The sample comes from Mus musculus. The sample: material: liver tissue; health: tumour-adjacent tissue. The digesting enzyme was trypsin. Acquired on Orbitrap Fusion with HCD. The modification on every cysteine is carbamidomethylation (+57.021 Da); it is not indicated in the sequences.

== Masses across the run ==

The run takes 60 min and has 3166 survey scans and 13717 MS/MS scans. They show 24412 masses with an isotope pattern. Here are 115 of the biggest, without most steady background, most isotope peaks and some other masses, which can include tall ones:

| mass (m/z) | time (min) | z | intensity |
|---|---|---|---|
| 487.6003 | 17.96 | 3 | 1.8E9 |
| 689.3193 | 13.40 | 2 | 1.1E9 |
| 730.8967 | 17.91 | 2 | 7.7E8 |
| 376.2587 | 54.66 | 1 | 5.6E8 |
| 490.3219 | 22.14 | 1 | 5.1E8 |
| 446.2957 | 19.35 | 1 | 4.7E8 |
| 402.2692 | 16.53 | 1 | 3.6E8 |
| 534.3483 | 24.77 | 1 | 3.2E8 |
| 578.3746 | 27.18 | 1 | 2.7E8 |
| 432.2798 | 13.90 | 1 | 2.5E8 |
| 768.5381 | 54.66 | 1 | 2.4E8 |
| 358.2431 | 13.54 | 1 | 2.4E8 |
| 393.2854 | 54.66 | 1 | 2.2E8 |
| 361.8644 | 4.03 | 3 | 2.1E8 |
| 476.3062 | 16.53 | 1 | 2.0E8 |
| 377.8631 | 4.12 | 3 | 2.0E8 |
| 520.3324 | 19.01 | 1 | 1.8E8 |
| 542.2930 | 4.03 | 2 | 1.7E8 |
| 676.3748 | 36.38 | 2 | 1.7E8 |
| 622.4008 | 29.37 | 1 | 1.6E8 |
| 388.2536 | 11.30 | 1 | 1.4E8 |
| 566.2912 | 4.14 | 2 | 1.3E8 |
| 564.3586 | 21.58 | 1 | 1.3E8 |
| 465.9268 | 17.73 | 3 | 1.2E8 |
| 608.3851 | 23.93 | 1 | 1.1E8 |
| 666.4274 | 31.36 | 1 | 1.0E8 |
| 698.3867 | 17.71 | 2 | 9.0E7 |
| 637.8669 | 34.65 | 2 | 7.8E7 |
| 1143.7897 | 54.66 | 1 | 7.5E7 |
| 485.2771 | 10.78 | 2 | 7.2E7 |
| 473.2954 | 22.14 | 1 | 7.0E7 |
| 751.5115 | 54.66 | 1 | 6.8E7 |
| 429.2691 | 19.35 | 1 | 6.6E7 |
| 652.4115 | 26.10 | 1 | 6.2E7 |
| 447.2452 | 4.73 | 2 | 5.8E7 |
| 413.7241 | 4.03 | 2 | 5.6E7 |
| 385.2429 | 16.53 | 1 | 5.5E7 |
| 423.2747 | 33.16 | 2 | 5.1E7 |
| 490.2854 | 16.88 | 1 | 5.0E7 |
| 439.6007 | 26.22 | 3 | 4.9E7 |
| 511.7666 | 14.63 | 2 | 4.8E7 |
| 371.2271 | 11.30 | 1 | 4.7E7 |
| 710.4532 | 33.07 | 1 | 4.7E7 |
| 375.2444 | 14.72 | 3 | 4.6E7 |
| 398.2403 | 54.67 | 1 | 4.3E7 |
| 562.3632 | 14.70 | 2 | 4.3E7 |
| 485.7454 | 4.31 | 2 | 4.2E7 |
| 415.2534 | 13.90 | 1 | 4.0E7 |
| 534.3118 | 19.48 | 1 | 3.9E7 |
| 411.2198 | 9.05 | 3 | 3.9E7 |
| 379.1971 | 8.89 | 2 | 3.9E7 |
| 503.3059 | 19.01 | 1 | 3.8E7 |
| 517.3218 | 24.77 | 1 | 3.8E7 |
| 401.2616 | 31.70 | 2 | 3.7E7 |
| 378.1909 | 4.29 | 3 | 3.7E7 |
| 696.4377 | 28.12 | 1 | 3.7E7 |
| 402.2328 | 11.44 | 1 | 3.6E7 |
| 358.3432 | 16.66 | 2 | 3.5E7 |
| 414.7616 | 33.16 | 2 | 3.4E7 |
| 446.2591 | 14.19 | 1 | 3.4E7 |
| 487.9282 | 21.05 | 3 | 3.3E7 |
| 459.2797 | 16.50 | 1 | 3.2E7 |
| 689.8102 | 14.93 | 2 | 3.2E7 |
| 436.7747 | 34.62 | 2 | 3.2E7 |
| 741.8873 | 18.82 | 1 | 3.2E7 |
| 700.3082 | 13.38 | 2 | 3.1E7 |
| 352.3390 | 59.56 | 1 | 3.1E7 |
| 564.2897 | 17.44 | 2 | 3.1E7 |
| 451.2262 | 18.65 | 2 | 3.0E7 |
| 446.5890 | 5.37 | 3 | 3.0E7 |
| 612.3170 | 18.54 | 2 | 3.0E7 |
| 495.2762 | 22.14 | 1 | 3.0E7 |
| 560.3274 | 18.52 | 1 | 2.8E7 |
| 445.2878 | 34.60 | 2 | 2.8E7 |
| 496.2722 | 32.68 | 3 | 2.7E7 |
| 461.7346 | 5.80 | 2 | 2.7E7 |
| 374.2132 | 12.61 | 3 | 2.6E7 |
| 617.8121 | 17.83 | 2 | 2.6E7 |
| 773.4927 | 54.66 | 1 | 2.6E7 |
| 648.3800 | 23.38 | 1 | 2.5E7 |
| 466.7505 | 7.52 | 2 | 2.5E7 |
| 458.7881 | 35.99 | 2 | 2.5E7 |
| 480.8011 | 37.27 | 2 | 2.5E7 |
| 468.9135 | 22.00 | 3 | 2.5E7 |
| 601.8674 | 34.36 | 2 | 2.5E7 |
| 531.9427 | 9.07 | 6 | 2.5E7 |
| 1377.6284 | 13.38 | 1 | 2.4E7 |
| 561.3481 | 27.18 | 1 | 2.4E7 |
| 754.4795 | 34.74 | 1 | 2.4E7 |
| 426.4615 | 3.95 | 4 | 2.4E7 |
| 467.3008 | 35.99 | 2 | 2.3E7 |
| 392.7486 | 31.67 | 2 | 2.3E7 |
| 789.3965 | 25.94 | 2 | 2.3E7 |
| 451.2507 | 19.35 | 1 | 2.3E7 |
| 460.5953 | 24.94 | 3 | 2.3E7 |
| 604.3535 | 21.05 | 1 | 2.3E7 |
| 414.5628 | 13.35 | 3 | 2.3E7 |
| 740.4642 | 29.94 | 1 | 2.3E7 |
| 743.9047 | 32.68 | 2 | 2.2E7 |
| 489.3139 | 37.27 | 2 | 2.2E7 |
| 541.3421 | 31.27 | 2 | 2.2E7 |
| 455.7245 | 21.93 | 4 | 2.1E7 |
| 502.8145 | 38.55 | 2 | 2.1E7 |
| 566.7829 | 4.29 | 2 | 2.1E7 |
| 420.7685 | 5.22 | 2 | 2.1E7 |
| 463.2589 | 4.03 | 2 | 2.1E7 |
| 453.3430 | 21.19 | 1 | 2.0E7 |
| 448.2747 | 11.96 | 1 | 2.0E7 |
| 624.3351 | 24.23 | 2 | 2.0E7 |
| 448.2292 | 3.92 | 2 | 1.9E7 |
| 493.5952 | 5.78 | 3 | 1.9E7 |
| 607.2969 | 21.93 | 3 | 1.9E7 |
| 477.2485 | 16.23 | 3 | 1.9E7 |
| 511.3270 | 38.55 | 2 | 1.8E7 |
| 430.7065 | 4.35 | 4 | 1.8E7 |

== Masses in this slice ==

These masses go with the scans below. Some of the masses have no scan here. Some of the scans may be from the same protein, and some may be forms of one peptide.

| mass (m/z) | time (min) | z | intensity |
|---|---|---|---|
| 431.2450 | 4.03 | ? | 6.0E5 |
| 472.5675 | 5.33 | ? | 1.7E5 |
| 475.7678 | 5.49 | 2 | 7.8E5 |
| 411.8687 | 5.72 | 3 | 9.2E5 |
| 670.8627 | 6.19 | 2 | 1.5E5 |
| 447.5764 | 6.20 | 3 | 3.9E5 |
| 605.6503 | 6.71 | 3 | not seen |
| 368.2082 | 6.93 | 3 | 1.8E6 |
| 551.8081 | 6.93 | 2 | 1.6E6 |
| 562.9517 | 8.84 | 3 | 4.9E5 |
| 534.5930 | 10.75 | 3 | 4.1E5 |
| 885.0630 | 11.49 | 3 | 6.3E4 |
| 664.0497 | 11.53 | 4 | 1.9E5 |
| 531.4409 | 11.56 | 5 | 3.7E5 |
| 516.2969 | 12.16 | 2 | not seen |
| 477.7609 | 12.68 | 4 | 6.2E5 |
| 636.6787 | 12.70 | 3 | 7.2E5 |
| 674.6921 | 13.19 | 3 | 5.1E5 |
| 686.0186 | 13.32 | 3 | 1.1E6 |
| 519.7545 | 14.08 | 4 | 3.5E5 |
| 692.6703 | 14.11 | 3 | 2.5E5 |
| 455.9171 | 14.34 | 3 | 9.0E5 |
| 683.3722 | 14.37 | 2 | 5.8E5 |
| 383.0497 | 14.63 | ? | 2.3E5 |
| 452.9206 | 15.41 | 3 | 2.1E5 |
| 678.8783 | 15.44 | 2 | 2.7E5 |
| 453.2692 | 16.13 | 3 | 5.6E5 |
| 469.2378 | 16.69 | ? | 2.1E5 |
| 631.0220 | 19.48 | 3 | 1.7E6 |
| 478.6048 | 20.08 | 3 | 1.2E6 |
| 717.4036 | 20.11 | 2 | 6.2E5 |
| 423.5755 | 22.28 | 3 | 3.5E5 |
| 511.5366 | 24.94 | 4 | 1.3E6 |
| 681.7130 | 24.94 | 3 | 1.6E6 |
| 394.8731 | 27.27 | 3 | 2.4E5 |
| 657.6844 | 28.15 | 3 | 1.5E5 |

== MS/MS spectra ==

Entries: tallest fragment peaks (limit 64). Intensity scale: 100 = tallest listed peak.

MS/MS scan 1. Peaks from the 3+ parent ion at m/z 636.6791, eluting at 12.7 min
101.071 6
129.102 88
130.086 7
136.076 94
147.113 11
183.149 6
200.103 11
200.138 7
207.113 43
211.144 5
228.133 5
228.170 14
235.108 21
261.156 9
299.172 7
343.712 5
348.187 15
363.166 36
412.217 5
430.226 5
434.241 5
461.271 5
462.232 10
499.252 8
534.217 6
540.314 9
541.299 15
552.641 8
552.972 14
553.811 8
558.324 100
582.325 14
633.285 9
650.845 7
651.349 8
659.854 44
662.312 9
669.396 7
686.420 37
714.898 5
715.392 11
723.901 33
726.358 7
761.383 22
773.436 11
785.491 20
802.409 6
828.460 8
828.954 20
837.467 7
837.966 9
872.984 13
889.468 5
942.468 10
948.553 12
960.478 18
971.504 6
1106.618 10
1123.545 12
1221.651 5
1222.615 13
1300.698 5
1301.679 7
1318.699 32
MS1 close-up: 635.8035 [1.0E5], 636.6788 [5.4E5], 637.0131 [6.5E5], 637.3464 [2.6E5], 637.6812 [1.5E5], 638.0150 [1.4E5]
Fragment assignments:
y1	147.11
y2	261.16
y3	348.19
y4	461.27
y5	558.32
y6	686.42
y6 2+	343.71
y7	785.49
y8	948.55
y10	1106.62
y10 2+	553.81
y11	1221.65
y12	1318.70
y12 2+	659.85
y13 2+	723.90
y14 2+	773.44
y15 2+	837.47
y16 2+	872.98
y16 3+	582.33
b2	235.11
b3	363.17
b4	462.23
b7	802.41
b9	960.48
b10	1123.55
b11	1222.62
y1-H2O	129.10
y1-NH3	130.09
y5-H2O	540.31
y5-NH3	541.30
y6-NH3	669.40
y12-H2O	1300.70
y12-NH3	1301.68
y12-H2O 2+	650.85
y12-NH3 2+	651.35
y13-H2O 2+	714.90
y15-H2O 2+	828.46
y15-NH3 2+	828.95
b9-H2O	942.47
a2	207.11
a4	434.24
int(PL-CO)	183.15
int(AQ)	200.10
int(QV-CO)	200.14
int(PL)	211.14
int(QV)	228.13
int(VK)	228.17
int(AQV)	299.17
int(PLSN)	412.22
int(PDGTY)	534.22
int(PDGTYV)	633.29
Q immonium	101.07
Y immonium	136.08
y15 2+ isotope	837.97
Plausible peptides:
1. YAQVKPDGTYVKPLSNK (prob. 99%)
Protein: Peroxisomal acyl-coenzyme A oxidase 1 (Acox1, Q9R0H0)

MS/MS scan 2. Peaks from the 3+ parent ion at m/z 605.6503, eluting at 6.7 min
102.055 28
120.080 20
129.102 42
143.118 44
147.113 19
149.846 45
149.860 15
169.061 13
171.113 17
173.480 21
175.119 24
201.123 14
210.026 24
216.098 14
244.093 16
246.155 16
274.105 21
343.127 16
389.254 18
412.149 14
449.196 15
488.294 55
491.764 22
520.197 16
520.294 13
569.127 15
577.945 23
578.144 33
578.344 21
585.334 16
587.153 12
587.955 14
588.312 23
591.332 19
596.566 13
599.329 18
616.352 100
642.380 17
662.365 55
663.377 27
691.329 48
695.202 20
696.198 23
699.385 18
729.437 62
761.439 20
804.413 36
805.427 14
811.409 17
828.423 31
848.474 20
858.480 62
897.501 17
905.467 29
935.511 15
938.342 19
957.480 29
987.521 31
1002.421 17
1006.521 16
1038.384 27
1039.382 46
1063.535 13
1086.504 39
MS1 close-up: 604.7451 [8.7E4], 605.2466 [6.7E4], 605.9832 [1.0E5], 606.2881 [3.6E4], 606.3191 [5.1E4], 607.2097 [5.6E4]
Fragment assignments:
y1	175.12
y2	246.16
y3	488.29
y4	616.35
y5	729.44
y6	858.48
y7	987.52
b5	585.33
b6	699.39
b7	828.42
b9	1086.50
y4-NH3	599.33
E immonium	102.06
Plausible peptides:
1. KSQLQNEEELQK(gg)AR (prob. 99%)
Protein: Cytochrome P450 4A14 (Cyp4a14, O35728)

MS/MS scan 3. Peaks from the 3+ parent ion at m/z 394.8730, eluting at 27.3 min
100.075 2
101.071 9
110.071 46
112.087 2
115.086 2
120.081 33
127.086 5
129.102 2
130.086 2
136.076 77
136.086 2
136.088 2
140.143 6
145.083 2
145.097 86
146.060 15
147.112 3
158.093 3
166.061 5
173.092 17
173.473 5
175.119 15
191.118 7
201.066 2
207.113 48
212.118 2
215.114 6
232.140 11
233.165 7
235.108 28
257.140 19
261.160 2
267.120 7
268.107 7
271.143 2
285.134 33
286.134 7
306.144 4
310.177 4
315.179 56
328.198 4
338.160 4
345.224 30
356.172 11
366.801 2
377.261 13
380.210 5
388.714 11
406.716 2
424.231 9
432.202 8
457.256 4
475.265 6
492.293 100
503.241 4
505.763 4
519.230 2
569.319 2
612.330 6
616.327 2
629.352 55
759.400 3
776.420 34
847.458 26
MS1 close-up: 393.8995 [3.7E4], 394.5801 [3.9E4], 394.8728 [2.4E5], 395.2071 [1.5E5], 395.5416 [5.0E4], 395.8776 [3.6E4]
Fragment assignments:
y1	175.12
y2	232.14
y3	345.22
y4	492.29
y5	629.35
y5 2+	315.18
y6	776.42
y6 2+	388.71
y7	847.46
y7 2+	424.23
y8 2+	505.76
b2	173.09
y1-NH3	158.09
y2-NH3	215.11
y3-NH3	328.20
y4-NH3	475.27
y5-NH3	612.33
y6-NH3	759.40
a2	145.10
int(AY-CO)	207.11
int(FL-CO)	233.17
int(AY)	235.11
int(FH-CO)	257.14
int(FL)	261.16
int(FH)	285.13
int(AYA)	306.14
int(AFH)	356.17
int(FHF)	432.20
int(AFHF)	503.24
H immonium	110.07
R-NH3 immonium	112.09
F immonium	120.08
Y immonium	136.08
Plausible peptides:
1. TAYAFHFLGR (prob. 99%)
Protein: Peroxisomal acyl-coenzyme A oxidase 1 (Acox1, Q9R0H0)

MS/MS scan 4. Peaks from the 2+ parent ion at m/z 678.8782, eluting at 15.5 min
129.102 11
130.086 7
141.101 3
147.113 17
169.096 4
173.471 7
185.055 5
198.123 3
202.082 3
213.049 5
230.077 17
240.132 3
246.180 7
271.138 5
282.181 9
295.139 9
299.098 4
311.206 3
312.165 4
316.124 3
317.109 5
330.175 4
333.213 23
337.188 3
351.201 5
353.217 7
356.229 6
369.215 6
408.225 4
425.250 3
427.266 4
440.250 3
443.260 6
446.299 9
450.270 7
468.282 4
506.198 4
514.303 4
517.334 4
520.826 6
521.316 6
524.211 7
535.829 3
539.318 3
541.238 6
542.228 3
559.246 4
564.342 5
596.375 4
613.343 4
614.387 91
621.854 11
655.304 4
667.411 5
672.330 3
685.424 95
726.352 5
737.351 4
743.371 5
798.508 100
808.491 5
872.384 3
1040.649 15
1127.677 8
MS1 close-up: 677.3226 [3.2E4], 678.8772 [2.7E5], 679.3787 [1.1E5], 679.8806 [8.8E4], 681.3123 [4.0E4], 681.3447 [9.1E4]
Fragment assignments:
y1	147.11
y2	246.18
y3	333.21
y4	446.30
y5	517.33
y6	614.39
y7	685.42
y8	798.51
y9	1040.65
y9 2+	520.83
y10	1127.68
y10 2+	564.34
b2	230.08
b3	317.11
b4	559.25
b5	672.33
b6	743.37
y1-H2O	129.10
y1-NH3	130.09
y6-H2O	596.38
y7-H2O	667.41
b2-NH3	213.05
b3-H2O	299.10
b4-H2O	541.24
b5-NH3	655.30
a2	202.08
int(AP-CO)	141.10
int(AP)	169.10
int(APA)	240.13
int(LAP)	282.18
int(SK(gg)-H2O)	312.17
int(SK(gg))	330.18
int(LAPA)	353.22
int(K(gg)L)	356.23
int(PALS)	369.22
int(SK(gg)L-H2O)	425.25
int(K(gg)LA)	427.27
int(SK(gg)L)	443.26
int(PALSV)	468.28
Plausible peptides:
1. DNSK(gg)LAPALSVK (prob. 99%)
Protein: Transaldolase (Taldo1, Q93092)

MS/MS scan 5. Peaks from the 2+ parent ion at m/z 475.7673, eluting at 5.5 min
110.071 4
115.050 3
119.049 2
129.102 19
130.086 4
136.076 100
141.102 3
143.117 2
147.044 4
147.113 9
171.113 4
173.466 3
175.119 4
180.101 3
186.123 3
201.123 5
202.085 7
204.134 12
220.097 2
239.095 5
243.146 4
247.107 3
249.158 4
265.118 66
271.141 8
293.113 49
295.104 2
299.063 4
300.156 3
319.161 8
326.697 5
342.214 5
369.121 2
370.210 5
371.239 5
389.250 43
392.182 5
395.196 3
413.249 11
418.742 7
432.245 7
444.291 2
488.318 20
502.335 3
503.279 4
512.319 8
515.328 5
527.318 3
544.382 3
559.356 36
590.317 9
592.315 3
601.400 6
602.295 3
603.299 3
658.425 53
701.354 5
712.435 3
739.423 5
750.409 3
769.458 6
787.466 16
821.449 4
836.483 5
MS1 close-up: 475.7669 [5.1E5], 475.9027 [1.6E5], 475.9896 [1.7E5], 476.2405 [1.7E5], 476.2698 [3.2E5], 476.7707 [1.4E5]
Fragment assignments:
y1	147.11
y2	389.25
y3	488.32
y4	559.36
y5	658.43
y6	787.47
b2	293.11
b3	392.18
y1-H2O	129.10
y1-NH3	130.09
y2-H2O	371.24
y6-H2O	769.46
a2	265.12
int(VA-CO)	143.12
int(VA)	171.11
int(EVA)	300.16
int(VK(gg))	342.21
int(AVK(gg))	413.25
int(VAVK(gg))	512.32
Y immonium	136.08
Plausible peptides:
1. YEVAVK(gg)K (prob. 99%)
Protein: Peroxisomal acyl-coenzyme A oxidase 1 (Acox1, Q9R0H0)

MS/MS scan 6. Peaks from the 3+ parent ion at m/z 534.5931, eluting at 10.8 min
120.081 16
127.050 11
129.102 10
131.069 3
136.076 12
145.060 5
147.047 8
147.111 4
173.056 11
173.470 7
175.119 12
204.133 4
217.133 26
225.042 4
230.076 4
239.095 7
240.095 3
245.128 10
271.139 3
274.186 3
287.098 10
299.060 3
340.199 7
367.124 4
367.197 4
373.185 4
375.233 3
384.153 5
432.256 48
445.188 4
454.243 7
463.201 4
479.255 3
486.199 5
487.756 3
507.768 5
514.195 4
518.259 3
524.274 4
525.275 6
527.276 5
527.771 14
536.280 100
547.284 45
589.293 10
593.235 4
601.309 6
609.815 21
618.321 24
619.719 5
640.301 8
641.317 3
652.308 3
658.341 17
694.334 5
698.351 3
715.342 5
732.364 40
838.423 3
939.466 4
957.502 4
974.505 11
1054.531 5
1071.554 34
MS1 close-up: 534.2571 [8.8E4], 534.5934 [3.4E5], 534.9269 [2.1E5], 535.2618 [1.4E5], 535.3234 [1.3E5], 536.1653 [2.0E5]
Fragment assignments:
y1	175.12
y2	274.19
y3	375.23
y4	432.26
y5	547.28
y6	618.32
y7	732.36
y8	974.51
y8 2+	487.76
y9	1071.55
y9 2+	536.28
y10 2+	609.82
y11 2+	658.34
b2	173.06
b3	287.10
b4	384.15
y7-NH3	715.34
y9-NH3	1054.53
y9-H2O 2+	527.28
y9-NH3 2+	527.77
b4-NH3	367.12
b5-NH3	514.20
a2	145.06
int(PF-CO)	217.13
int(DN)	230.08
int(PF)	245.13
int(PK(gg))	340.20
int(PK(gg)N)	454.24
int(PK(gg)NA)	525.28
int(FPK(gg)N)	601.31
int(PK(gg)NAD)	640.30
F immonium	120.08
Plausible peptides:
1. GDNPFPK(gg)NADGTVR (prob. 99%)
Protein: Aldo-keto reductase family 1 member A1 (Akr1a1, Q9JII6)

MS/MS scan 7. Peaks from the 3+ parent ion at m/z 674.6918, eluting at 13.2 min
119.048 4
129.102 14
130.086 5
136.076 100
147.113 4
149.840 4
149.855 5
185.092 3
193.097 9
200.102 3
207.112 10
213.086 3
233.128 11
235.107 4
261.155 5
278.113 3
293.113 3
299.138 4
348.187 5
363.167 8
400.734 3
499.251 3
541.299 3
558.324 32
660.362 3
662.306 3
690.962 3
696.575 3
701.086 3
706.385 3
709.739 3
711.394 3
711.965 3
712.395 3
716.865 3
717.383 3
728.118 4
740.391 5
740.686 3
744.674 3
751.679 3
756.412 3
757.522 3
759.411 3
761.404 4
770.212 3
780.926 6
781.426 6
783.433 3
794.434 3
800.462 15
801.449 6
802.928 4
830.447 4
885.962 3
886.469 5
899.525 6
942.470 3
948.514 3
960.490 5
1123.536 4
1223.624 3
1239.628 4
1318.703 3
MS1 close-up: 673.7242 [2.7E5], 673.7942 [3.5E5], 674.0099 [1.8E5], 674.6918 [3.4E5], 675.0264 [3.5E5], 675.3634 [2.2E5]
Against scan 1, this peptide measures about 114.04 Da heavier. Recurring here: scan 1's b2, b3, b9, b10, y1, y2, y3 and y5. Shifted by that mass, divided by the ion's charge: scan 1's y6 to 800.46, y6 2+ to 400.73, y7 to 899.53, y12 2+ to 716.87, y13 2+ to 780.93.
Fragment assignments:
y1	147.11
y2	261.16
y3	348.19
y5	558.32
y6	800.46
y6 2+	400.73
y7	899.53
y12 2+	716.87
y13 2+	780.93
y14 2+	830.45
b2	235.11
b3	363.17
b9	960.49
b10	1123.54
y1-H2O	129.10
y1-NH3	130.09
y5-NH3	541.30
y6-NH3	783.43
y15-NH3 2+	885.96
b9-H2O	942.47
a2	207.11
int(PD-CO)	185.09
int(AQ)	200.10
int(PD)	213.09
Y immonium	136.08
y13 2+ isotope	781.43
y15-NH3 2+ isotope	886.47
Plausible peptides:
1. YAQVKPDGTYVK(gg)PLSNK (prob. 99%)
Protein: Peroxisomal acyl-coenzyme A oxidase 1 (Acox1, Q9R0H0)

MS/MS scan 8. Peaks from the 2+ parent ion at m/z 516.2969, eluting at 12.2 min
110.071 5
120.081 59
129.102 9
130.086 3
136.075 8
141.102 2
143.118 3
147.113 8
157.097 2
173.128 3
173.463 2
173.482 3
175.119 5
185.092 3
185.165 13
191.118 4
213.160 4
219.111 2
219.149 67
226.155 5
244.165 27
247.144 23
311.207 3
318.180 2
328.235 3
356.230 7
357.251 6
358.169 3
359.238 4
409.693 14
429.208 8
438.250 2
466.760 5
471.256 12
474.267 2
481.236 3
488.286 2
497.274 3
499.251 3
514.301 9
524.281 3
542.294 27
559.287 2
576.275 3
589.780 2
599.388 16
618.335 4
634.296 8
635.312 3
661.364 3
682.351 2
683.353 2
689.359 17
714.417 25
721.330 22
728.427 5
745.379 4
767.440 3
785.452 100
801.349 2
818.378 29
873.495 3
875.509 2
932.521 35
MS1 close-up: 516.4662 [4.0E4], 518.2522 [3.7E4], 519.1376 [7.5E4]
Fragment assignments:
y1	147.11
y2	244.17
y3	357.25
y4	599.39
y5	714.42
y6	785.45
y7	932.52
y7 2+	466.76
b2	247.14
b3	318.18
y1-H2O	129.10
y1-NH3	130.09
y2-H2O	226.16
y6-H2O	767.44
a2	219.15
int(FA-CO)	191.12
int(FA)	219.11
int(K(gg)L-CO)	328.24
int(K(gg)L)	356.23
int(DK(gg))	358.17
int(ADK(gg))	429.21
int(DK(gg)L)	471.26
int(ADK(gg)L)	542.29
int(FADK(gg))	576.28
F immonium	120.08
Plausible peptides:
1. VFADK(gg)LPK (prob. 99%)
Protein: Peroxisomal acyl-coenzyme A oxidase 1 (Acox1, Q9R0H0)

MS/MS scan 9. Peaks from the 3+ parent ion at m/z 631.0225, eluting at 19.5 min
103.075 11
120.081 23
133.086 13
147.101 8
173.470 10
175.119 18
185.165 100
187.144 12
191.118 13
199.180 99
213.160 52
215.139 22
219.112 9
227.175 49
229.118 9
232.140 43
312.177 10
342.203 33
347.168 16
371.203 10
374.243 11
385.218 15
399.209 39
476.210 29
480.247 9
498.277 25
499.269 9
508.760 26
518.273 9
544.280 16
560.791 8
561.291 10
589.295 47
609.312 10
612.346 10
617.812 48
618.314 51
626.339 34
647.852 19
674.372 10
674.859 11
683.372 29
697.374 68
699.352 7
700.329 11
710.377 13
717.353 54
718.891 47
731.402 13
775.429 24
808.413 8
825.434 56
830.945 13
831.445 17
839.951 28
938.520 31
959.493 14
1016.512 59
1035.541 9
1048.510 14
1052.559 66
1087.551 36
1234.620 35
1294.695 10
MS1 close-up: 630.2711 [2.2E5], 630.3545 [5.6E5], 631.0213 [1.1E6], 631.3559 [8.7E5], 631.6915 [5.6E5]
Fragment assignments:
y1	175.12
y2	312.18
y3	399.21
y4	498.28
y5	626.34
y6	697.37
y7	825.43
y8	938.52
y9	1052.56
y10	1294.70
y10 2+	647.85
y11 2+	683.37
y12 2+	718.89
y13 2+	775.43
y14 2+	839.95
b2	213.16
b3	342.20
y5-NH3	609.31
y7-NH3	808.41
y9-NH3	1035.54
y9-NH3 2+	518.27
y11-H2O 2+	674.37
y11-NH3 2+	674.86
y12-NH3 2+	710.38
y14-H2O 2+	830.95
y14-NH3 2+	831.45
a2	185.17
int(VE)	229.12
int(AAK(gg))	385.22
Plausible peptides:
1. LVEIAAK(gg)NLQAQVSHR (prob. 99%)
Protein: Peroxisomal acyl-coenzyme A oxidase 1 (Acox1, Q9R0H0)

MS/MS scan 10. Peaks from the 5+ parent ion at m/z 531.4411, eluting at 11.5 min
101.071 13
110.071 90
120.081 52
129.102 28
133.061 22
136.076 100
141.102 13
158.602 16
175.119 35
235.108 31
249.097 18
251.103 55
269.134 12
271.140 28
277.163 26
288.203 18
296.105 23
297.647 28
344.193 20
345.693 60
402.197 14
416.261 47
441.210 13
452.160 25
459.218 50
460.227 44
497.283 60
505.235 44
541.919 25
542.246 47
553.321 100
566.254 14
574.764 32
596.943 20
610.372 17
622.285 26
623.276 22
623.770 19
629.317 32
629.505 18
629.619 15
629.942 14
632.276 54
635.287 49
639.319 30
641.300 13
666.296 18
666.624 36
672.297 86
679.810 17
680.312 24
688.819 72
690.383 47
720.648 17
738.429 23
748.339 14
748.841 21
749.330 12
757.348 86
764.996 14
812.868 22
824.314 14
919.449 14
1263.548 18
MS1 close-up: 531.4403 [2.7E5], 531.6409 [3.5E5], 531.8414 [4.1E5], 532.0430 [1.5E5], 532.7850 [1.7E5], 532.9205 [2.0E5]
Fragment assignments:
y1	175.12
y2	288.20
y3	416.26
y4	553.32
y4 2+	277.16
y5	690.38
y5 2+	345.69
y7	919.45
y7 2+	460.23
y9 2+	574.76
y10	1263.55
y10 2+	632.28
y11 2+	688.82
y12 2+	757.35
y12 3+	505.24
y14 3+	596.94
y15 3+	635.29
b2	344.19
b3	459.22
b4	622.29
y9-NH3 2+	566.25
y10-H2O 2+	623.28
y10-NH3 2+	623.77
y11-H2O 2+	679.81
y11-NH3 2+	680.31
y12-H2O 2+	748.34
y12-NH3 2+	748.84
y13-NH3 2+	812.87
b3-H2O	441.21
Q immonium	101.07
H immonium	110.07
F immonium	120.08
Y immonium	136.08
Plausible peptides:
1. TK(gg)DYQDFQHLDNDNDHHQLR (prob. 99%)
Protein: Asialoglycoprotein receptor 1 (Asgr1, P34927)

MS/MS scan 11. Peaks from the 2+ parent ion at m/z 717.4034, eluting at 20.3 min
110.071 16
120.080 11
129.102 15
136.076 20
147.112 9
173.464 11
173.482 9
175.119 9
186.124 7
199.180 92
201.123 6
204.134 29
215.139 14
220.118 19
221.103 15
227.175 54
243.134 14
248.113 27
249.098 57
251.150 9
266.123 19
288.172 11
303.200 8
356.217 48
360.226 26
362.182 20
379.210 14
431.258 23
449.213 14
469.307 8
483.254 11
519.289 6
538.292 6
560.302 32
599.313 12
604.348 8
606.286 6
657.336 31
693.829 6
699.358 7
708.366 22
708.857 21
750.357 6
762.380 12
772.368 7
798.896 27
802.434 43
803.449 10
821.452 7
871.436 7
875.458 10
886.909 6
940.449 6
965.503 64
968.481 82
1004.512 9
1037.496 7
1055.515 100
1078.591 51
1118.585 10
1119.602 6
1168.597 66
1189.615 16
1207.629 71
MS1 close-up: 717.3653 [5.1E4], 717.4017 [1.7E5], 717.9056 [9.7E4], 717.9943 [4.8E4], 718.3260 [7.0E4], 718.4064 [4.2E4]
Fragment assignments:
y1	147.11
y2	204.13
y3	303.20
y4	360.23
y5	431.26
y6	560.30
y7	802.43
y8	965.50
y8 2+	483.25
y9	1078.59
y10	1207.63
b2	227.18
b3	356.22
b4	469.31
y1-H2O	129.10
y2-H2O	186.12
y10-H2O	1189.62
a2	199.18
int(IE-CO)	215.14
int(IE)	243.13
int(LYK(gg))	519.29
int(YK(gg)EA)	606.29
Y immonium	136.08
Plausible peptides:
1. LIELYK(gg)EAGVGK (prob. 99%)
Protein: Transaldolase (Taldo1, Q93092)

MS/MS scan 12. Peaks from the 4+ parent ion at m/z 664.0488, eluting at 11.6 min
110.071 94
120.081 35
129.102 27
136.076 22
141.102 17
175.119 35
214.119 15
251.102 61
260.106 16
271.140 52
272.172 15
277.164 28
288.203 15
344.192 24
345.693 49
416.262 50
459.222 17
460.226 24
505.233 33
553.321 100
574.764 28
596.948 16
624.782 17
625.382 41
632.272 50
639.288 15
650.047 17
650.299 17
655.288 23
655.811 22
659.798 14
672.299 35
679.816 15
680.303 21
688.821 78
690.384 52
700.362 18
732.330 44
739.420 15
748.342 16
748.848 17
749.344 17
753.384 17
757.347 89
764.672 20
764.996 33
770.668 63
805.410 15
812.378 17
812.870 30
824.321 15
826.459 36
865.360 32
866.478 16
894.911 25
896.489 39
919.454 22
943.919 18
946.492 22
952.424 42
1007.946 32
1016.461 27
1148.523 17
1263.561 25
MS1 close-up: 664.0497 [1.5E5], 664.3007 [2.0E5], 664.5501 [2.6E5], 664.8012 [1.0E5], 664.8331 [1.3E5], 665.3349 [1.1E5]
The same neutral mass as scan 10, in a different charge state and at about the same time. Recurring here: scan 10's y7 2+, y9 2+, y10, y10 2+, y11 2+, y12 2+, y12 3+ and y14 3+.
Fragment assignments:
y1	175.12
y2	288.20
y3	416.26
y4	553.32
y4 2+	277.16
y5	690.38
y5 2+	345.69
y6	805.41
y7	919.45
y7 2+	460.23
y9	1148.52
y9 2+	574.76
y10	1263.56
y10 2+	632.27
y11 2+	688.82
y12 2+	757.35
y12 3+	505.23
y14 2+	894.91
y14 3+	596.95
y15 2+	952.42
y16 2+	1016.46
y17 3+	732.33
y18 3+	770.67
b2	344.19
b3	459.22
b6	865.36
b9 2+	639.29
y11-H2O 2+	679.82
y11-NH3 2+	680.30
y12-H2O 2+	748.34
y12-NH3 2+	748.85
y13-H2O 2+	812.38
y13-NH3 2+	812.87
y15-NH3 2+	943.92
y16-NH3 2+	1007.95
prec-NH3 4+	659.80
H immonium	110.07
F immonium	120.08
Y immonium	136.08
y12-NH3 2+ isotope	749.34
Plausible peptides:
1. TK(gg)DYQDFQHLDNDNDHHQLR (prob. 99%)
Protein: Asialoglycoprotein receptor 1 (Asgr1, P34927)

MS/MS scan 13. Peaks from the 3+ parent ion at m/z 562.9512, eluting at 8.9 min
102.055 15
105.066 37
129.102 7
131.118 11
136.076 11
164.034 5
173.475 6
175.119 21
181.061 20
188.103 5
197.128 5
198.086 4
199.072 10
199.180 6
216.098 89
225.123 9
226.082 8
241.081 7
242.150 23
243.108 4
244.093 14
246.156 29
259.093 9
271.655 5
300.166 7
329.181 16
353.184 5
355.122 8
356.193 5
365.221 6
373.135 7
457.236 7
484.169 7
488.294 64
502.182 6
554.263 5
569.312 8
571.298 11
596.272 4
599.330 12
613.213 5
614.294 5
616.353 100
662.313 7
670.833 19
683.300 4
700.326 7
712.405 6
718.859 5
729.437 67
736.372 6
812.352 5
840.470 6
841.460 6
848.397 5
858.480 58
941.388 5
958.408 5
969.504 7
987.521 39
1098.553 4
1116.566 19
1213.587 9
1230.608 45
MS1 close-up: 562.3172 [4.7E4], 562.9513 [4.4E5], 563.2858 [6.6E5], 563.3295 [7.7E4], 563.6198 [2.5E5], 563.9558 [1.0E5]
Against scan 2, the neutral mass is about 128.10 Da lighter. Recurring here: that scan's y1, y2, y3, y4, y5, y6 and y7. Shifted by that mass: scan 2's b5 to 457.24 (b4 here), b7 to 700.33 (b6 here), b9 to 958.41 (b8 here).
Fragment assignments:
y1	175.12
y2	246.16
y3	488.29
y4	616.35
y5	729.44
y5 2+	365.22
y6	858.48
y7	987.52
y8	1116.57
y9	1230.61
y11 2+	736.37
b2	216.10
b3	329.18
b4	457.24
b6	700.33
b8	958.41
y4-NH3	599.33
y4-NH3 2+	300.17
y5-NH3	712.41
y6-H2O	840.47
y6-NH3	841.46
y7-H2O	969.50
y8-H2O	1098.55
y9-NH3	1213.59
y10-H2O 2+	670.83
b2-H2O	198.09
b2-NH3	199.07
b5-NH3	554.26
b6-NH3	683.30
b8-NH3	941.39
a2	188.10
int(NE-H2O)	226.08
int(EE-H2O)	241.08
int(QL)	242.15
int(QN)	243.11
int(NE)	244.09
int(EE)	259.09
int(NEE-H2O)	355.12
int(LQN)	356.19
int(NEE)	373.14
E immonium	102.06
Plausible peptides:
1. SQLQNEEELQK(gg)AR (prob. 99%)
Protein: Cytochrome P450 4A14 (Cyp4a14, O35728)

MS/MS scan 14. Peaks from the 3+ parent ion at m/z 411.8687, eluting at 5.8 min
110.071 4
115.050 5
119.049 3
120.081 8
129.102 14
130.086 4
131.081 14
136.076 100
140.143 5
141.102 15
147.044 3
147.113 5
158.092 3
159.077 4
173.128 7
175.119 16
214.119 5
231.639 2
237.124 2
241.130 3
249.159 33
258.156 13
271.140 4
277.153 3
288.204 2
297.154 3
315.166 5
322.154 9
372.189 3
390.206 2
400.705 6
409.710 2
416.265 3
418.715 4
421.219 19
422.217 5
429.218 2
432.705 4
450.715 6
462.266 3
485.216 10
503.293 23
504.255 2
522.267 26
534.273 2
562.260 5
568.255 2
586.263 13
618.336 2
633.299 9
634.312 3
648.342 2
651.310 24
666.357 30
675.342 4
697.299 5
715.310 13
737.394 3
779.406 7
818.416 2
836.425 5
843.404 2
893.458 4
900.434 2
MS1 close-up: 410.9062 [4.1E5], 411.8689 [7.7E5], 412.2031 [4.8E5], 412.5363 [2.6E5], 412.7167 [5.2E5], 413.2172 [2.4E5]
Fragment assignments:
y1	175.12
y2	322.15
y3	485.22
y4	586.26
y5	715.31
b2	277.15
b4	648.34
y1-NH3	158.09
y2-CH4SO	258.16
y3-CH4SO	421.22
y4-CH4SO	522.27
y4-H2O	568.26
y5-CH4SO	651.31
y5-H2O	697.30
a2	249.16
Y immonium	136.08
Plausible peptides:
1. YIK(gg)ETYM(ox)R (prob. 99%)
Protein: Peroxisomal acyl-coenzyme A oxidase 1 (Acox1, Q9R0H0)

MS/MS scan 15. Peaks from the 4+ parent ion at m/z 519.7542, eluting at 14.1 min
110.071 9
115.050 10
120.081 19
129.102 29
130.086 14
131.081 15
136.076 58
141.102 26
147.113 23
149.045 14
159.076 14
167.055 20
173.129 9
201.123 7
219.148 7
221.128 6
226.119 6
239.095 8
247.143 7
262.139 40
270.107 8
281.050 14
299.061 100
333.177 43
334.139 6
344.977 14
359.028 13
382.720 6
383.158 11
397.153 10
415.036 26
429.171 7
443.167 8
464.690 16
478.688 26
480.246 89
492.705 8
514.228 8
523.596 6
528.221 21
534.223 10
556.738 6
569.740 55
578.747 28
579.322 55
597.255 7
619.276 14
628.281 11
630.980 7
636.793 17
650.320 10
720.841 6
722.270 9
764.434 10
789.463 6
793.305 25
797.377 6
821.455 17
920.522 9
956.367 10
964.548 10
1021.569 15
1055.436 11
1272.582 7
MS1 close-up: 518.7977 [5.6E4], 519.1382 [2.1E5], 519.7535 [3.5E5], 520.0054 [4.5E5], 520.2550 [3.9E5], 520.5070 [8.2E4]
Fragment assignments:
y1	147.11
y2	262.14
y3	333.18
y4	480.25
y6	821.46
y7	920.52
y8	1021.57
b2	159.08
b7	793.31
b7 2+	397.15
b8	956.37
b8 2+	478.69
b9	1055.44
b9 2+	528.22
b10 2+	578.75
b11 2+	628.28
y1-H2O	129.10
y1-NH3	130.09
b3-H2O	270.11
b10-H2O 2+	569.74
b11-H2O 2+	619.28
a2	131.08
int(VT-CO)	173.13
int(VT)	201.12
int(VF-CO)	219.15
int(VF)	247.14
int(FAD)	334.14
H immonium	110.07
F immonium	120.08
Y immonium	136.08
Plausible peptides:
1. ASEAHCHYVTVK(gg)VFADK (prob. 99%)
Protein: Peroxisomal acyl-coenzyme A oxidase 1 (Acox1, Q9R0H0)

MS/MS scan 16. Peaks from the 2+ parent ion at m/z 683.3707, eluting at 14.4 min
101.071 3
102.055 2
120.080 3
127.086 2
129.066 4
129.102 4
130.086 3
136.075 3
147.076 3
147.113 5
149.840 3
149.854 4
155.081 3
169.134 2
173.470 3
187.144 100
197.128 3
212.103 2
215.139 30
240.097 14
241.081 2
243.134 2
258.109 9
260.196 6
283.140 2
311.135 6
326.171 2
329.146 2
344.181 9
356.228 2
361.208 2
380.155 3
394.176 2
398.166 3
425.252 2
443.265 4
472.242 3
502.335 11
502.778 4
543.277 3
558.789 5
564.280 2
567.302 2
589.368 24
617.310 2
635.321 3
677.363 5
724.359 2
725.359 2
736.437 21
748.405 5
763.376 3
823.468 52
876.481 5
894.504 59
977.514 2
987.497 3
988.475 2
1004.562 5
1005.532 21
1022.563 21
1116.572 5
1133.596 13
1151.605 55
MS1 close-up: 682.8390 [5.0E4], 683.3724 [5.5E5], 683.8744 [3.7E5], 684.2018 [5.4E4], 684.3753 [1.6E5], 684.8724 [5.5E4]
Fragment assignments:
y1	147.11
y2	260.20
y3	502.34
y4	589.37
y5	736.44
y6	823.47
y7	894.50
y8	1022.56
y9	1151.61
b2	215.14
b3	344.18
b4	472.24
b5	543.28
y1-H2O	129.10
y1-NH3	130.09
y8-H2O	1004.56
y8-NH3	1005.53
y8-H2O 2+	502.78
y9-H2O	1133.60
y9-H2O 2+	567.30
b2-H2O	197.13
b3-H2O	326.17
a2	187.14
int(EQ-H2O)	240.10
int(IE)	243.13
int(EQ)	258.11
int(EQA-H2O)	311.14
int(EQA)	329.15
int(K(gg)L)	356.23
int(SK(gg)L-H2O)	425.25
int(SK(gg)L)	443.27
int(SFSK(gg))	564.28
Q immonium	101.07
E immonium	102.06
F immonium	120.08
Plausible peptides:
1. TIEQASFSK(gg)LK (prob. 99%)
Protein: UbiE1 (Tmt1a, Q1XG79)

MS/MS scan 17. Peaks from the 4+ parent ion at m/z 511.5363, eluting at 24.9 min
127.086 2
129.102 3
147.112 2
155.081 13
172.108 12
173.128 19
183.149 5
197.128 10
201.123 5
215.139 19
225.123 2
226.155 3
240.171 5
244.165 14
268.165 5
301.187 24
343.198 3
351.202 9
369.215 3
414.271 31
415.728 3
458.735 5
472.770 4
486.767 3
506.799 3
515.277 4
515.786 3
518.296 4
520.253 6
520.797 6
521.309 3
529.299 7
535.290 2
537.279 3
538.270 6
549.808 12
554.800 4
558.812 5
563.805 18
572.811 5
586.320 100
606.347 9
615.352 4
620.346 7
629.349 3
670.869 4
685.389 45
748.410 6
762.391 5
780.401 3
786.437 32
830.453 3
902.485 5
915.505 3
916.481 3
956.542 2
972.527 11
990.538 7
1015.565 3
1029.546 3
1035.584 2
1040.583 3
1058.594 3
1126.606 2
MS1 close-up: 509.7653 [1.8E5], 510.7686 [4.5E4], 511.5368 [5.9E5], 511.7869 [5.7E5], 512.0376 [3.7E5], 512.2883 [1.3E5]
Fragment assignments:
y1	147.11
y2	244.17
y3	301.19
y4	414.27
y5	529.30
y6	586.32
y7	685.39
y7 2+	343.20
y8	786.44
y10	956.54
b6	780.40
b8	990.54
b10 2+	572.81
b11 2+	629.35
y1-H2O	129.10
y2-H2O	226.16
y11-H2O	1035.58
y11-H2O 2+	518.30
b2-H2O	225.12
b5-H2O	520.25
b6-H2O	762.39
b8-H2O	972.53
b8-H2O 2+	486.77
b9-H2O 2+	535.29
b10-H2O	1126.61
b10-H2O 2+	563.81
b11-H2O 2+	620.35
b12-H2O 2+	670.87
a2	215.14
int(PG-CO)	127.09
int(PG)	155.08
int(TV-CO)	173.13
int(TV)	201.12
int(LPG)	268.17
int(PGIT)	369.22
int(GTHK(gg))	538.27
Plausible peptides:
1. EIGTHK(gg)PLPGITVGDIGPK (prob. 99%)
Protein: Peroxisomal acyl-coenzyme A oxidase 1 (Acox1, Q9R0H0)

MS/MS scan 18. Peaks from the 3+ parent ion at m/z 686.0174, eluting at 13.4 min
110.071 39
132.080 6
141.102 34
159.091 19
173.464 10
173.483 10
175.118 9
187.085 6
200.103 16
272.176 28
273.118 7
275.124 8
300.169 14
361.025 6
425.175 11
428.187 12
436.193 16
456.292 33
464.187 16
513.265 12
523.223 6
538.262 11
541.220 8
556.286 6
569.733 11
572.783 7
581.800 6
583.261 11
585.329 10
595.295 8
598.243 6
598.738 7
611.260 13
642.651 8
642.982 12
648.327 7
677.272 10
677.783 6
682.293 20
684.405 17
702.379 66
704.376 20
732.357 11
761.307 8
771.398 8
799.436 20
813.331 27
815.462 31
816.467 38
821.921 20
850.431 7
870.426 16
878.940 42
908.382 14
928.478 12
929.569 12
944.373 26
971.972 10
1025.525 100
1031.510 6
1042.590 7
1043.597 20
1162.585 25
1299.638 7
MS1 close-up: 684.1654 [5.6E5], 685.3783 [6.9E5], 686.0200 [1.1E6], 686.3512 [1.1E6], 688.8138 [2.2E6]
Fragment assignments:
y1	175.12
y4	456.29
y5	585.33
y6	684.41
y7	799.44
y8	928.48
y9	1025.53
y9 2+	513.27
y10	1162.59
y10 2+	581.80
y11	1299.64
y12 2+	771.40
y13 2+	821.92
y14 2+	878.94
y15 2+	971.97
b2	300.17
b7	1031.51
y10-H2O 2+	572.78
y14-NH3 2+	870.43
b8-NH3 2+	556.29
a2	272.18
int(HH)	275.12
int(NTK(gg)H)	595.30
H immonium	110.07
W immonium	159.09
Plausible peptides:
1. LWNTK(gg)HHPEDVEPALR (prob. 99%)
Protein: Aldo-keto reductase family 1 member A1 (Akr1a1, Q9JII6)

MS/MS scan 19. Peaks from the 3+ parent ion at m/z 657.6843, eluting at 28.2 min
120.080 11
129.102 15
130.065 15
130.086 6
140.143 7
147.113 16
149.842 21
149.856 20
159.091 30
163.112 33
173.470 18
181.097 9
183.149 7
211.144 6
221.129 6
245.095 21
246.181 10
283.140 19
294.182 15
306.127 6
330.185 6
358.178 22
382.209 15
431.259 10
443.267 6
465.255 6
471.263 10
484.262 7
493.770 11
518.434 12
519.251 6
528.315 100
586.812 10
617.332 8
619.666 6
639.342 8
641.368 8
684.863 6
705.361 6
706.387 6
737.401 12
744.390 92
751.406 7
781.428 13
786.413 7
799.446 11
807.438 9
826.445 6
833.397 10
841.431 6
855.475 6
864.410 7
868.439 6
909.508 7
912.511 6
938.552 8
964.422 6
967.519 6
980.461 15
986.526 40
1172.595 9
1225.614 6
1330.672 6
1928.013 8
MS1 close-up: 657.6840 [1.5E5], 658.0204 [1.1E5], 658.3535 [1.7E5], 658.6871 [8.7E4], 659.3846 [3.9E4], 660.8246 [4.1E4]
Fragment assignments:
y1	147.11
y2	246.18
y4	431.26
y5	528.32
y7	744.39
y8	986.53
y8 2+	493.77
y9	1172.60
y9 2+	586.81
y11	1330.67
y14 2+	807.44
y16 2+	912.51
b2	245.10
b3	358.18
b4	471.26
b6	641.37
b8	799.45
y1-H2O	129.10
y1-NH3	130.09
y6-H2O	639.34
y15-NH3 2+	855.48
b2-CH4SO	181.10
b3-CH4SO	294.18
b8-H2O	781.43
b9-H2O	967.52
a3	330.19
a4	443.27
int(PL-CO)	183.15
int(PL)	211.14
int(PGQ)	283.14
int(PGQV)	382.21
W immonium	159.09
Plausible peptides:
1. M(ox)PLIGLGTWK(gg)SEPGQVK (prob. 99%)
Protein: Aldo-keto reductase family 1 member A1 (Akr1a1, Q9JII6)

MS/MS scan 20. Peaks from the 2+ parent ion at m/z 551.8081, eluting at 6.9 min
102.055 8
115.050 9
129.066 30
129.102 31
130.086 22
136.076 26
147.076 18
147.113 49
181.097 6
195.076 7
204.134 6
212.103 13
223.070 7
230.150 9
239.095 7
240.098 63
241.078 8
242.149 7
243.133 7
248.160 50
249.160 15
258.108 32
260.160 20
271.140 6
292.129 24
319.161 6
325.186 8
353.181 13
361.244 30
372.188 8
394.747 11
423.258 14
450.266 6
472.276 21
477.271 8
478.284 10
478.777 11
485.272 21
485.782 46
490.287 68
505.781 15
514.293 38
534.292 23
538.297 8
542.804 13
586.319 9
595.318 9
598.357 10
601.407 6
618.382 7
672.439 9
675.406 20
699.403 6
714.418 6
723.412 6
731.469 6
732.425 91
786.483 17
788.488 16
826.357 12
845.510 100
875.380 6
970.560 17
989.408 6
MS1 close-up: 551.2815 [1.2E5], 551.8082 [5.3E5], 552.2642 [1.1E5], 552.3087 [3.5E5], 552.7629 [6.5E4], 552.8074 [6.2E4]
Fragment assignments:
y1	147.11
y2	248.16
y3	361.24
y4	490.29
y5	732.43
y6	845.51
y6 2+	423.26
b2	258.11
y1-H2O	129.10
y1-NH3	130.09
y2-H2O	230.15
y4-H2O	472.28
y5-H2O	714.42
y7-H2O 2+	478.28
y7-NH3 2+	478.78
b2-H2O	240.10
b3-H2O	353.18
b4-H2O	595.32
a1	102.06
prec-H2O 2+	542.80
int(QL)	242.15
int(EL)	243.13
int(K(gg)E)	372.19
int(LK(gg)E)	485.27
int(K(gg)ELT)	586.32
int(LK(gg)EL)	598.36
Plausible peptides:
1. EQLK(gg)ELTK (prob. 99%)
Protein: 26S proteasome regulatory subunit 10B (Psmc6, P62334)

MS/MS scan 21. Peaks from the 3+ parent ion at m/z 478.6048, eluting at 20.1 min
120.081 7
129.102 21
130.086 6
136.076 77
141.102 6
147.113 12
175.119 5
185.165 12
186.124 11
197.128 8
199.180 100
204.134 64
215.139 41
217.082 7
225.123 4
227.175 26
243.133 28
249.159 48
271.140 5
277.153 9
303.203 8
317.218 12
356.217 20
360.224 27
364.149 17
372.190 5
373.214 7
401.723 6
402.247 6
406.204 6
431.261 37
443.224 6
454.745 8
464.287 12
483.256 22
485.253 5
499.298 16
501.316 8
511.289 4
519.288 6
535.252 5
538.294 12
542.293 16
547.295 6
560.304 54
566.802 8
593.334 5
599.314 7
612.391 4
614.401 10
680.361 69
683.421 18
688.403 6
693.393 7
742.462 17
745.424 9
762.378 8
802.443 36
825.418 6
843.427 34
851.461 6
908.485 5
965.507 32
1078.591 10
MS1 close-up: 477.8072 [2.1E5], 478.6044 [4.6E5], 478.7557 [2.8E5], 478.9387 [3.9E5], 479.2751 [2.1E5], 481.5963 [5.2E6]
The same neutral mass as scan 11, at another charge and at about the same time. Recurring here: that scan's y3, y4, y5, y6, y7, y8, y8 2+ and y9.
Fragment assignments:
y1	147.11
y2	204.13
y3	303.20
y4	360.22
y5	431.26
y6	560.30
y7	802.44
y7 2+	401.72
y8	965.51
y8 2+	483.26
y9	1078.59
b2	227.18
b3	356.22
y1-H2O	129.10
y1-NH3	130.09
y2-H2O	186.12
y6-H2O	542.29
a2	199.18
int(IE-CO)	215.14
int(IE-H2O)	225.12
int(IE)	243.13
int(K(gg)E)	372.19
int(K(gg)EA)	443.22
int(LYK(gg))	519.29
int(YK(gg)E)	535.25
Y immonium	136.08
Plausible peptides:
1. LIELYK(gg)EAGVGK (prob. 99%)
Protein: Transaldolase (Taldo1, Q93092)
Another precursor seems to contribute: LYSEFLGK/2 at m/z 478.76, with b2 277.15, y3 317.22, y4 464.29, y5 593.33, y6 680.36, y7 843.43

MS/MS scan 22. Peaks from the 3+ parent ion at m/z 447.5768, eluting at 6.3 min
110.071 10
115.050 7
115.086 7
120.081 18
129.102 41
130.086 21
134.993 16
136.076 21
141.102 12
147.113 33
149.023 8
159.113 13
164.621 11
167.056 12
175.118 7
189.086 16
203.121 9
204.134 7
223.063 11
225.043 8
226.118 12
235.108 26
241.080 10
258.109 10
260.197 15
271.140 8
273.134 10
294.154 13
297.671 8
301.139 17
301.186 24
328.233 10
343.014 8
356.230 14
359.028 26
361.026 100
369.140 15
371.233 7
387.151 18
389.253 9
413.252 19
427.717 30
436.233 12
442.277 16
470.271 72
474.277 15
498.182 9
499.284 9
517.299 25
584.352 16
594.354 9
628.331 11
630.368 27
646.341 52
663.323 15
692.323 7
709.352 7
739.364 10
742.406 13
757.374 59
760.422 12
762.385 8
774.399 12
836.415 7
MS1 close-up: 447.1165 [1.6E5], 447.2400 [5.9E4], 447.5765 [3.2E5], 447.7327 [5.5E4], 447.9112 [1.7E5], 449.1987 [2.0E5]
Fragment assignments:
y1	147.11
y2	260.20
y4	517.30
y5	646.34
y6	774.40
y7 2+	436.23
b2	356.23
b3	413.25
b4	470.27
y1-H2O	129.10
y1-NH3	130.09
y3-NH3	371.23
y4-H2O	499.28
y5-H2O	628.33
y6-NH3	757.37
y7-NH3 2+	427.72
a2	328.23
a4	442.28
int(QEE-H2O)	369.14
int(QEE)	387.15
Plausible peptides:
1. K(gg)LGGPQEEQIK (prob. 99%)
Protein: Transaldolase (Taldo1, Q93092)

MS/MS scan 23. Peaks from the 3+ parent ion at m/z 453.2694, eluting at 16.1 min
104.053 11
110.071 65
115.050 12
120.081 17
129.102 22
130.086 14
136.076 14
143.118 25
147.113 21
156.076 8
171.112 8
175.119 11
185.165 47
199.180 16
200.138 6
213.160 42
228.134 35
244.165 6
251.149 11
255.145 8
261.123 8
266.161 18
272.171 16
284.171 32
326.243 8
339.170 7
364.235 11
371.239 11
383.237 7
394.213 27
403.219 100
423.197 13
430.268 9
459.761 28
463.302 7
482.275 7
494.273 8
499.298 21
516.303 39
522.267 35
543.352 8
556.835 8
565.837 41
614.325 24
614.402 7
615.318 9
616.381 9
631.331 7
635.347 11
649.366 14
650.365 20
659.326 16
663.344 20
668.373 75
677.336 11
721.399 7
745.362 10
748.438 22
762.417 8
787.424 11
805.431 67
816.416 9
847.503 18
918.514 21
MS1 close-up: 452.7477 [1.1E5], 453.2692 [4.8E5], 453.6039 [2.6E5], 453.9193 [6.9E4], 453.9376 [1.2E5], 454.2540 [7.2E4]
Fragment assignments:
y1	147.11
y2	284.17
y3	383.24
y6	668.37
y7	805.43
y7 2+	403.22
y8	918.51
y8 2+	459.76
y9 2+	516.30
y10 2+	565.84
b2	115.05
b3	228.13
y1-H2O	129.10
y1-NH3	130.09
y2-H2O	266.16
y6-H2O	650.37
y7-H2O	787.42
y7-H2O 2+	394.21
y10-H2O 2+	556.84
a3	200.14
int(GL-CO)	143.12
int(GL)	171.11
int(LV-CO)	185.17
int(LV)	213.16
int(IH)	251.15
int(LVL)	326.24
int(LIH)	364.24
int(HGEV)	423.20
int(VLIH)	463.30
H immonium	110.07
Plausible peptides:
1. GGLVLIHGEVVHK (prob. 99%)
Protein: Phytanoyl-CoA dioxygenase domain-containing protein 1 (Phyhd1, Q9DB26)

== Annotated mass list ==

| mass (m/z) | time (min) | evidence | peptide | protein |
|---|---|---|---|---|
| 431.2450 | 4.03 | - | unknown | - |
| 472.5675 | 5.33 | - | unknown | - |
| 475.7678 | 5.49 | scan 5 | YEVAVK(gg)K | Acox1 |
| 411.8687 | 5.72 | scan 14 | YIK(gg)ETYM(ox)R | Acox1 |
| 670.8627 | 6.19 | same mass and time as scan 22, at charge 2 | K(gg)LGGPQEEQIK | Taldo1 |
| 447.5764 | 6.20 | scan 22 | K(gg)LGGPQEEQIK | Taldo1 |
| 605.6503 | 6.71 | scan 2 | KSQLQNEEELQK(gg)AR | Cyp4a14 |
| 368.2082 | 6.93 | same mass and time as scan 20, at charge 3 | EQLK(gg)ELTK | Psmc6 |
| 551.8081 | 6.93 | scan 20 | EQLK(gg)ELTK | Psmc6 |
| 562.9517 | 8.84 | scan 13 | SQLQNEEELQK(gg)AR | Cyp4a14 |
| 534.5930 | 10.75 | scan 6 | GDNPFPK(gg)NADGTVR | Akr1a1 |
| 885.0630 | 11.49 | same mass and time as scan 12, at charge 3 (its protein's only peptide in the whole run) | TK(gg)DYQDFQHLDNDNDHHQLR | Asgr1 (rests on one peptide) |
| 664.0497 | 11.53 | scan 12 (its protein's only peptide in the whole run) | TK(gg)DYQDFQHLDNDNDHHQLR | Asgr1 (rests on one peptide) |
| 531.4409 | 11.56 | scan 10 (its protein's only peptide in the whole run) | TK(gg)DYQDFQHLDNDNDHHQLR | Asgr1 (rests on one peptide) |
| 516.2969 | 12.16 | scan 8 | VFADK(gg)LPK | Acox1 |
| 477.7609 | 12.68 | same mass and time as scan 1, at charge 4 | YAQVKPDGTYVKPLSNK | Acox1 |
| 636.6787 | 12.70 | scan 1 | YAQVKPDGTYVKPLSNK | Acox1 |
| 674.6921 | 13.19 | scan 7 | YAQVKPDGTYVK(gg)PLSNK | Acox1 |
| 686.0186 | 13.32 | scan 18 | LWNTK(gg)HHPEDVEPALR | Akr1a1 |
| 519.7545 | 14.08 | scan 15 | ASEAHCHYVTVK(gg)VFADK | Acox1 |
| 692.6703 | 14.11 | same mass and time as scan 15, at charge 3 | ASEAHCHYVTVK(gg)VFADK | Acox1 |
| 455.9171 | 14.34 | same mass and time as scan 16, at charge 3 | TIEQASFSK(gg)LK | Tmt1a |
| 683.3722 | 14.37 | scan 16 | TIEQASFSK(gg)LK | Tmt1a |
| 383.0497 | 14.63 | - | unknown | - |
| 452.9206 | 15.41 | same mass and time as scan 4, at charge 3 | DNSK(gg)LAPALSVK | Taldo1 |
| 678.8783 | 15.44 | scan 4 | DNSK(gg)LAPALSVK | Taldo1 |
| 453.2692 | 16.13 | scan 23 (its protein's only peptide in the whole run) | GGLVLIHGEVVHK | Phyhd1 (rests on one peptide) |
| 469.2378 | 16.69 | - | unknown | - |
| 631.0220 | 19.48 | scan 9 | LVEIAAK(gg)NLQAQVSHR | Acox1 |
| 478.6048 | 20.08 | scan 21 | LIELYK(gg)EAGVGK | Taldo1 |
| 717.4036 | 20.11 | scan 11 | LIELYK(gg)EAGVGK | Taldo1 |
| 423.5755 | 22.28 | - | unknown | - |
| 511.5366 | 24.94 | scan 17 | EIGTHK(gg)PLPGITVGDIGPK | Acox1 |
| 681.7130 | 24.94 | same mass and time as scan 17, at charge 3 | EIGTHK(gg)PLPGITVGDIGPK | Acox1 |
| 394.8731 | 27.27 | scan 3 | TAYAFHFLGR | Acox1 |
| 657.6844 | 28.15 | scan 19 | M(ox)PLIGLGTWK(gg)SEPGQVK | Akr1a1 |

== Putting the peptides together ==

- Scans 1, 3, 5, 7, 8, 9, 14, 15 and 17: 8 peptides of Peroxisomal acyl-coenzyme A oxidase 1 (Acox1, Q9R0H0). These scans cover residues 60-66, 211-229, 256-272, 337-354, 494-509 and 526-545 of its 661 residues.
- Scans 2 and 13: 2 peptides of Cytochrome P450 4A14 (Cyp4a14, O35728). These scans cover residues 268-281 of its 507 residues.
- Scans 4, 11, 21 and 22: 3 peptides of Transaldolase (Taldo1, Q93092). These scans cover residues 71-81, 125-136 and 266-277 of its 337 residues.
- Scans 6, 18 and 19: 3 peptides of Aldo-keto reductase family 1 member A1 (Akr1a1, Q9JII6). These scans cover residues 14-30, 81-96 and 121-134 of its 325 residues.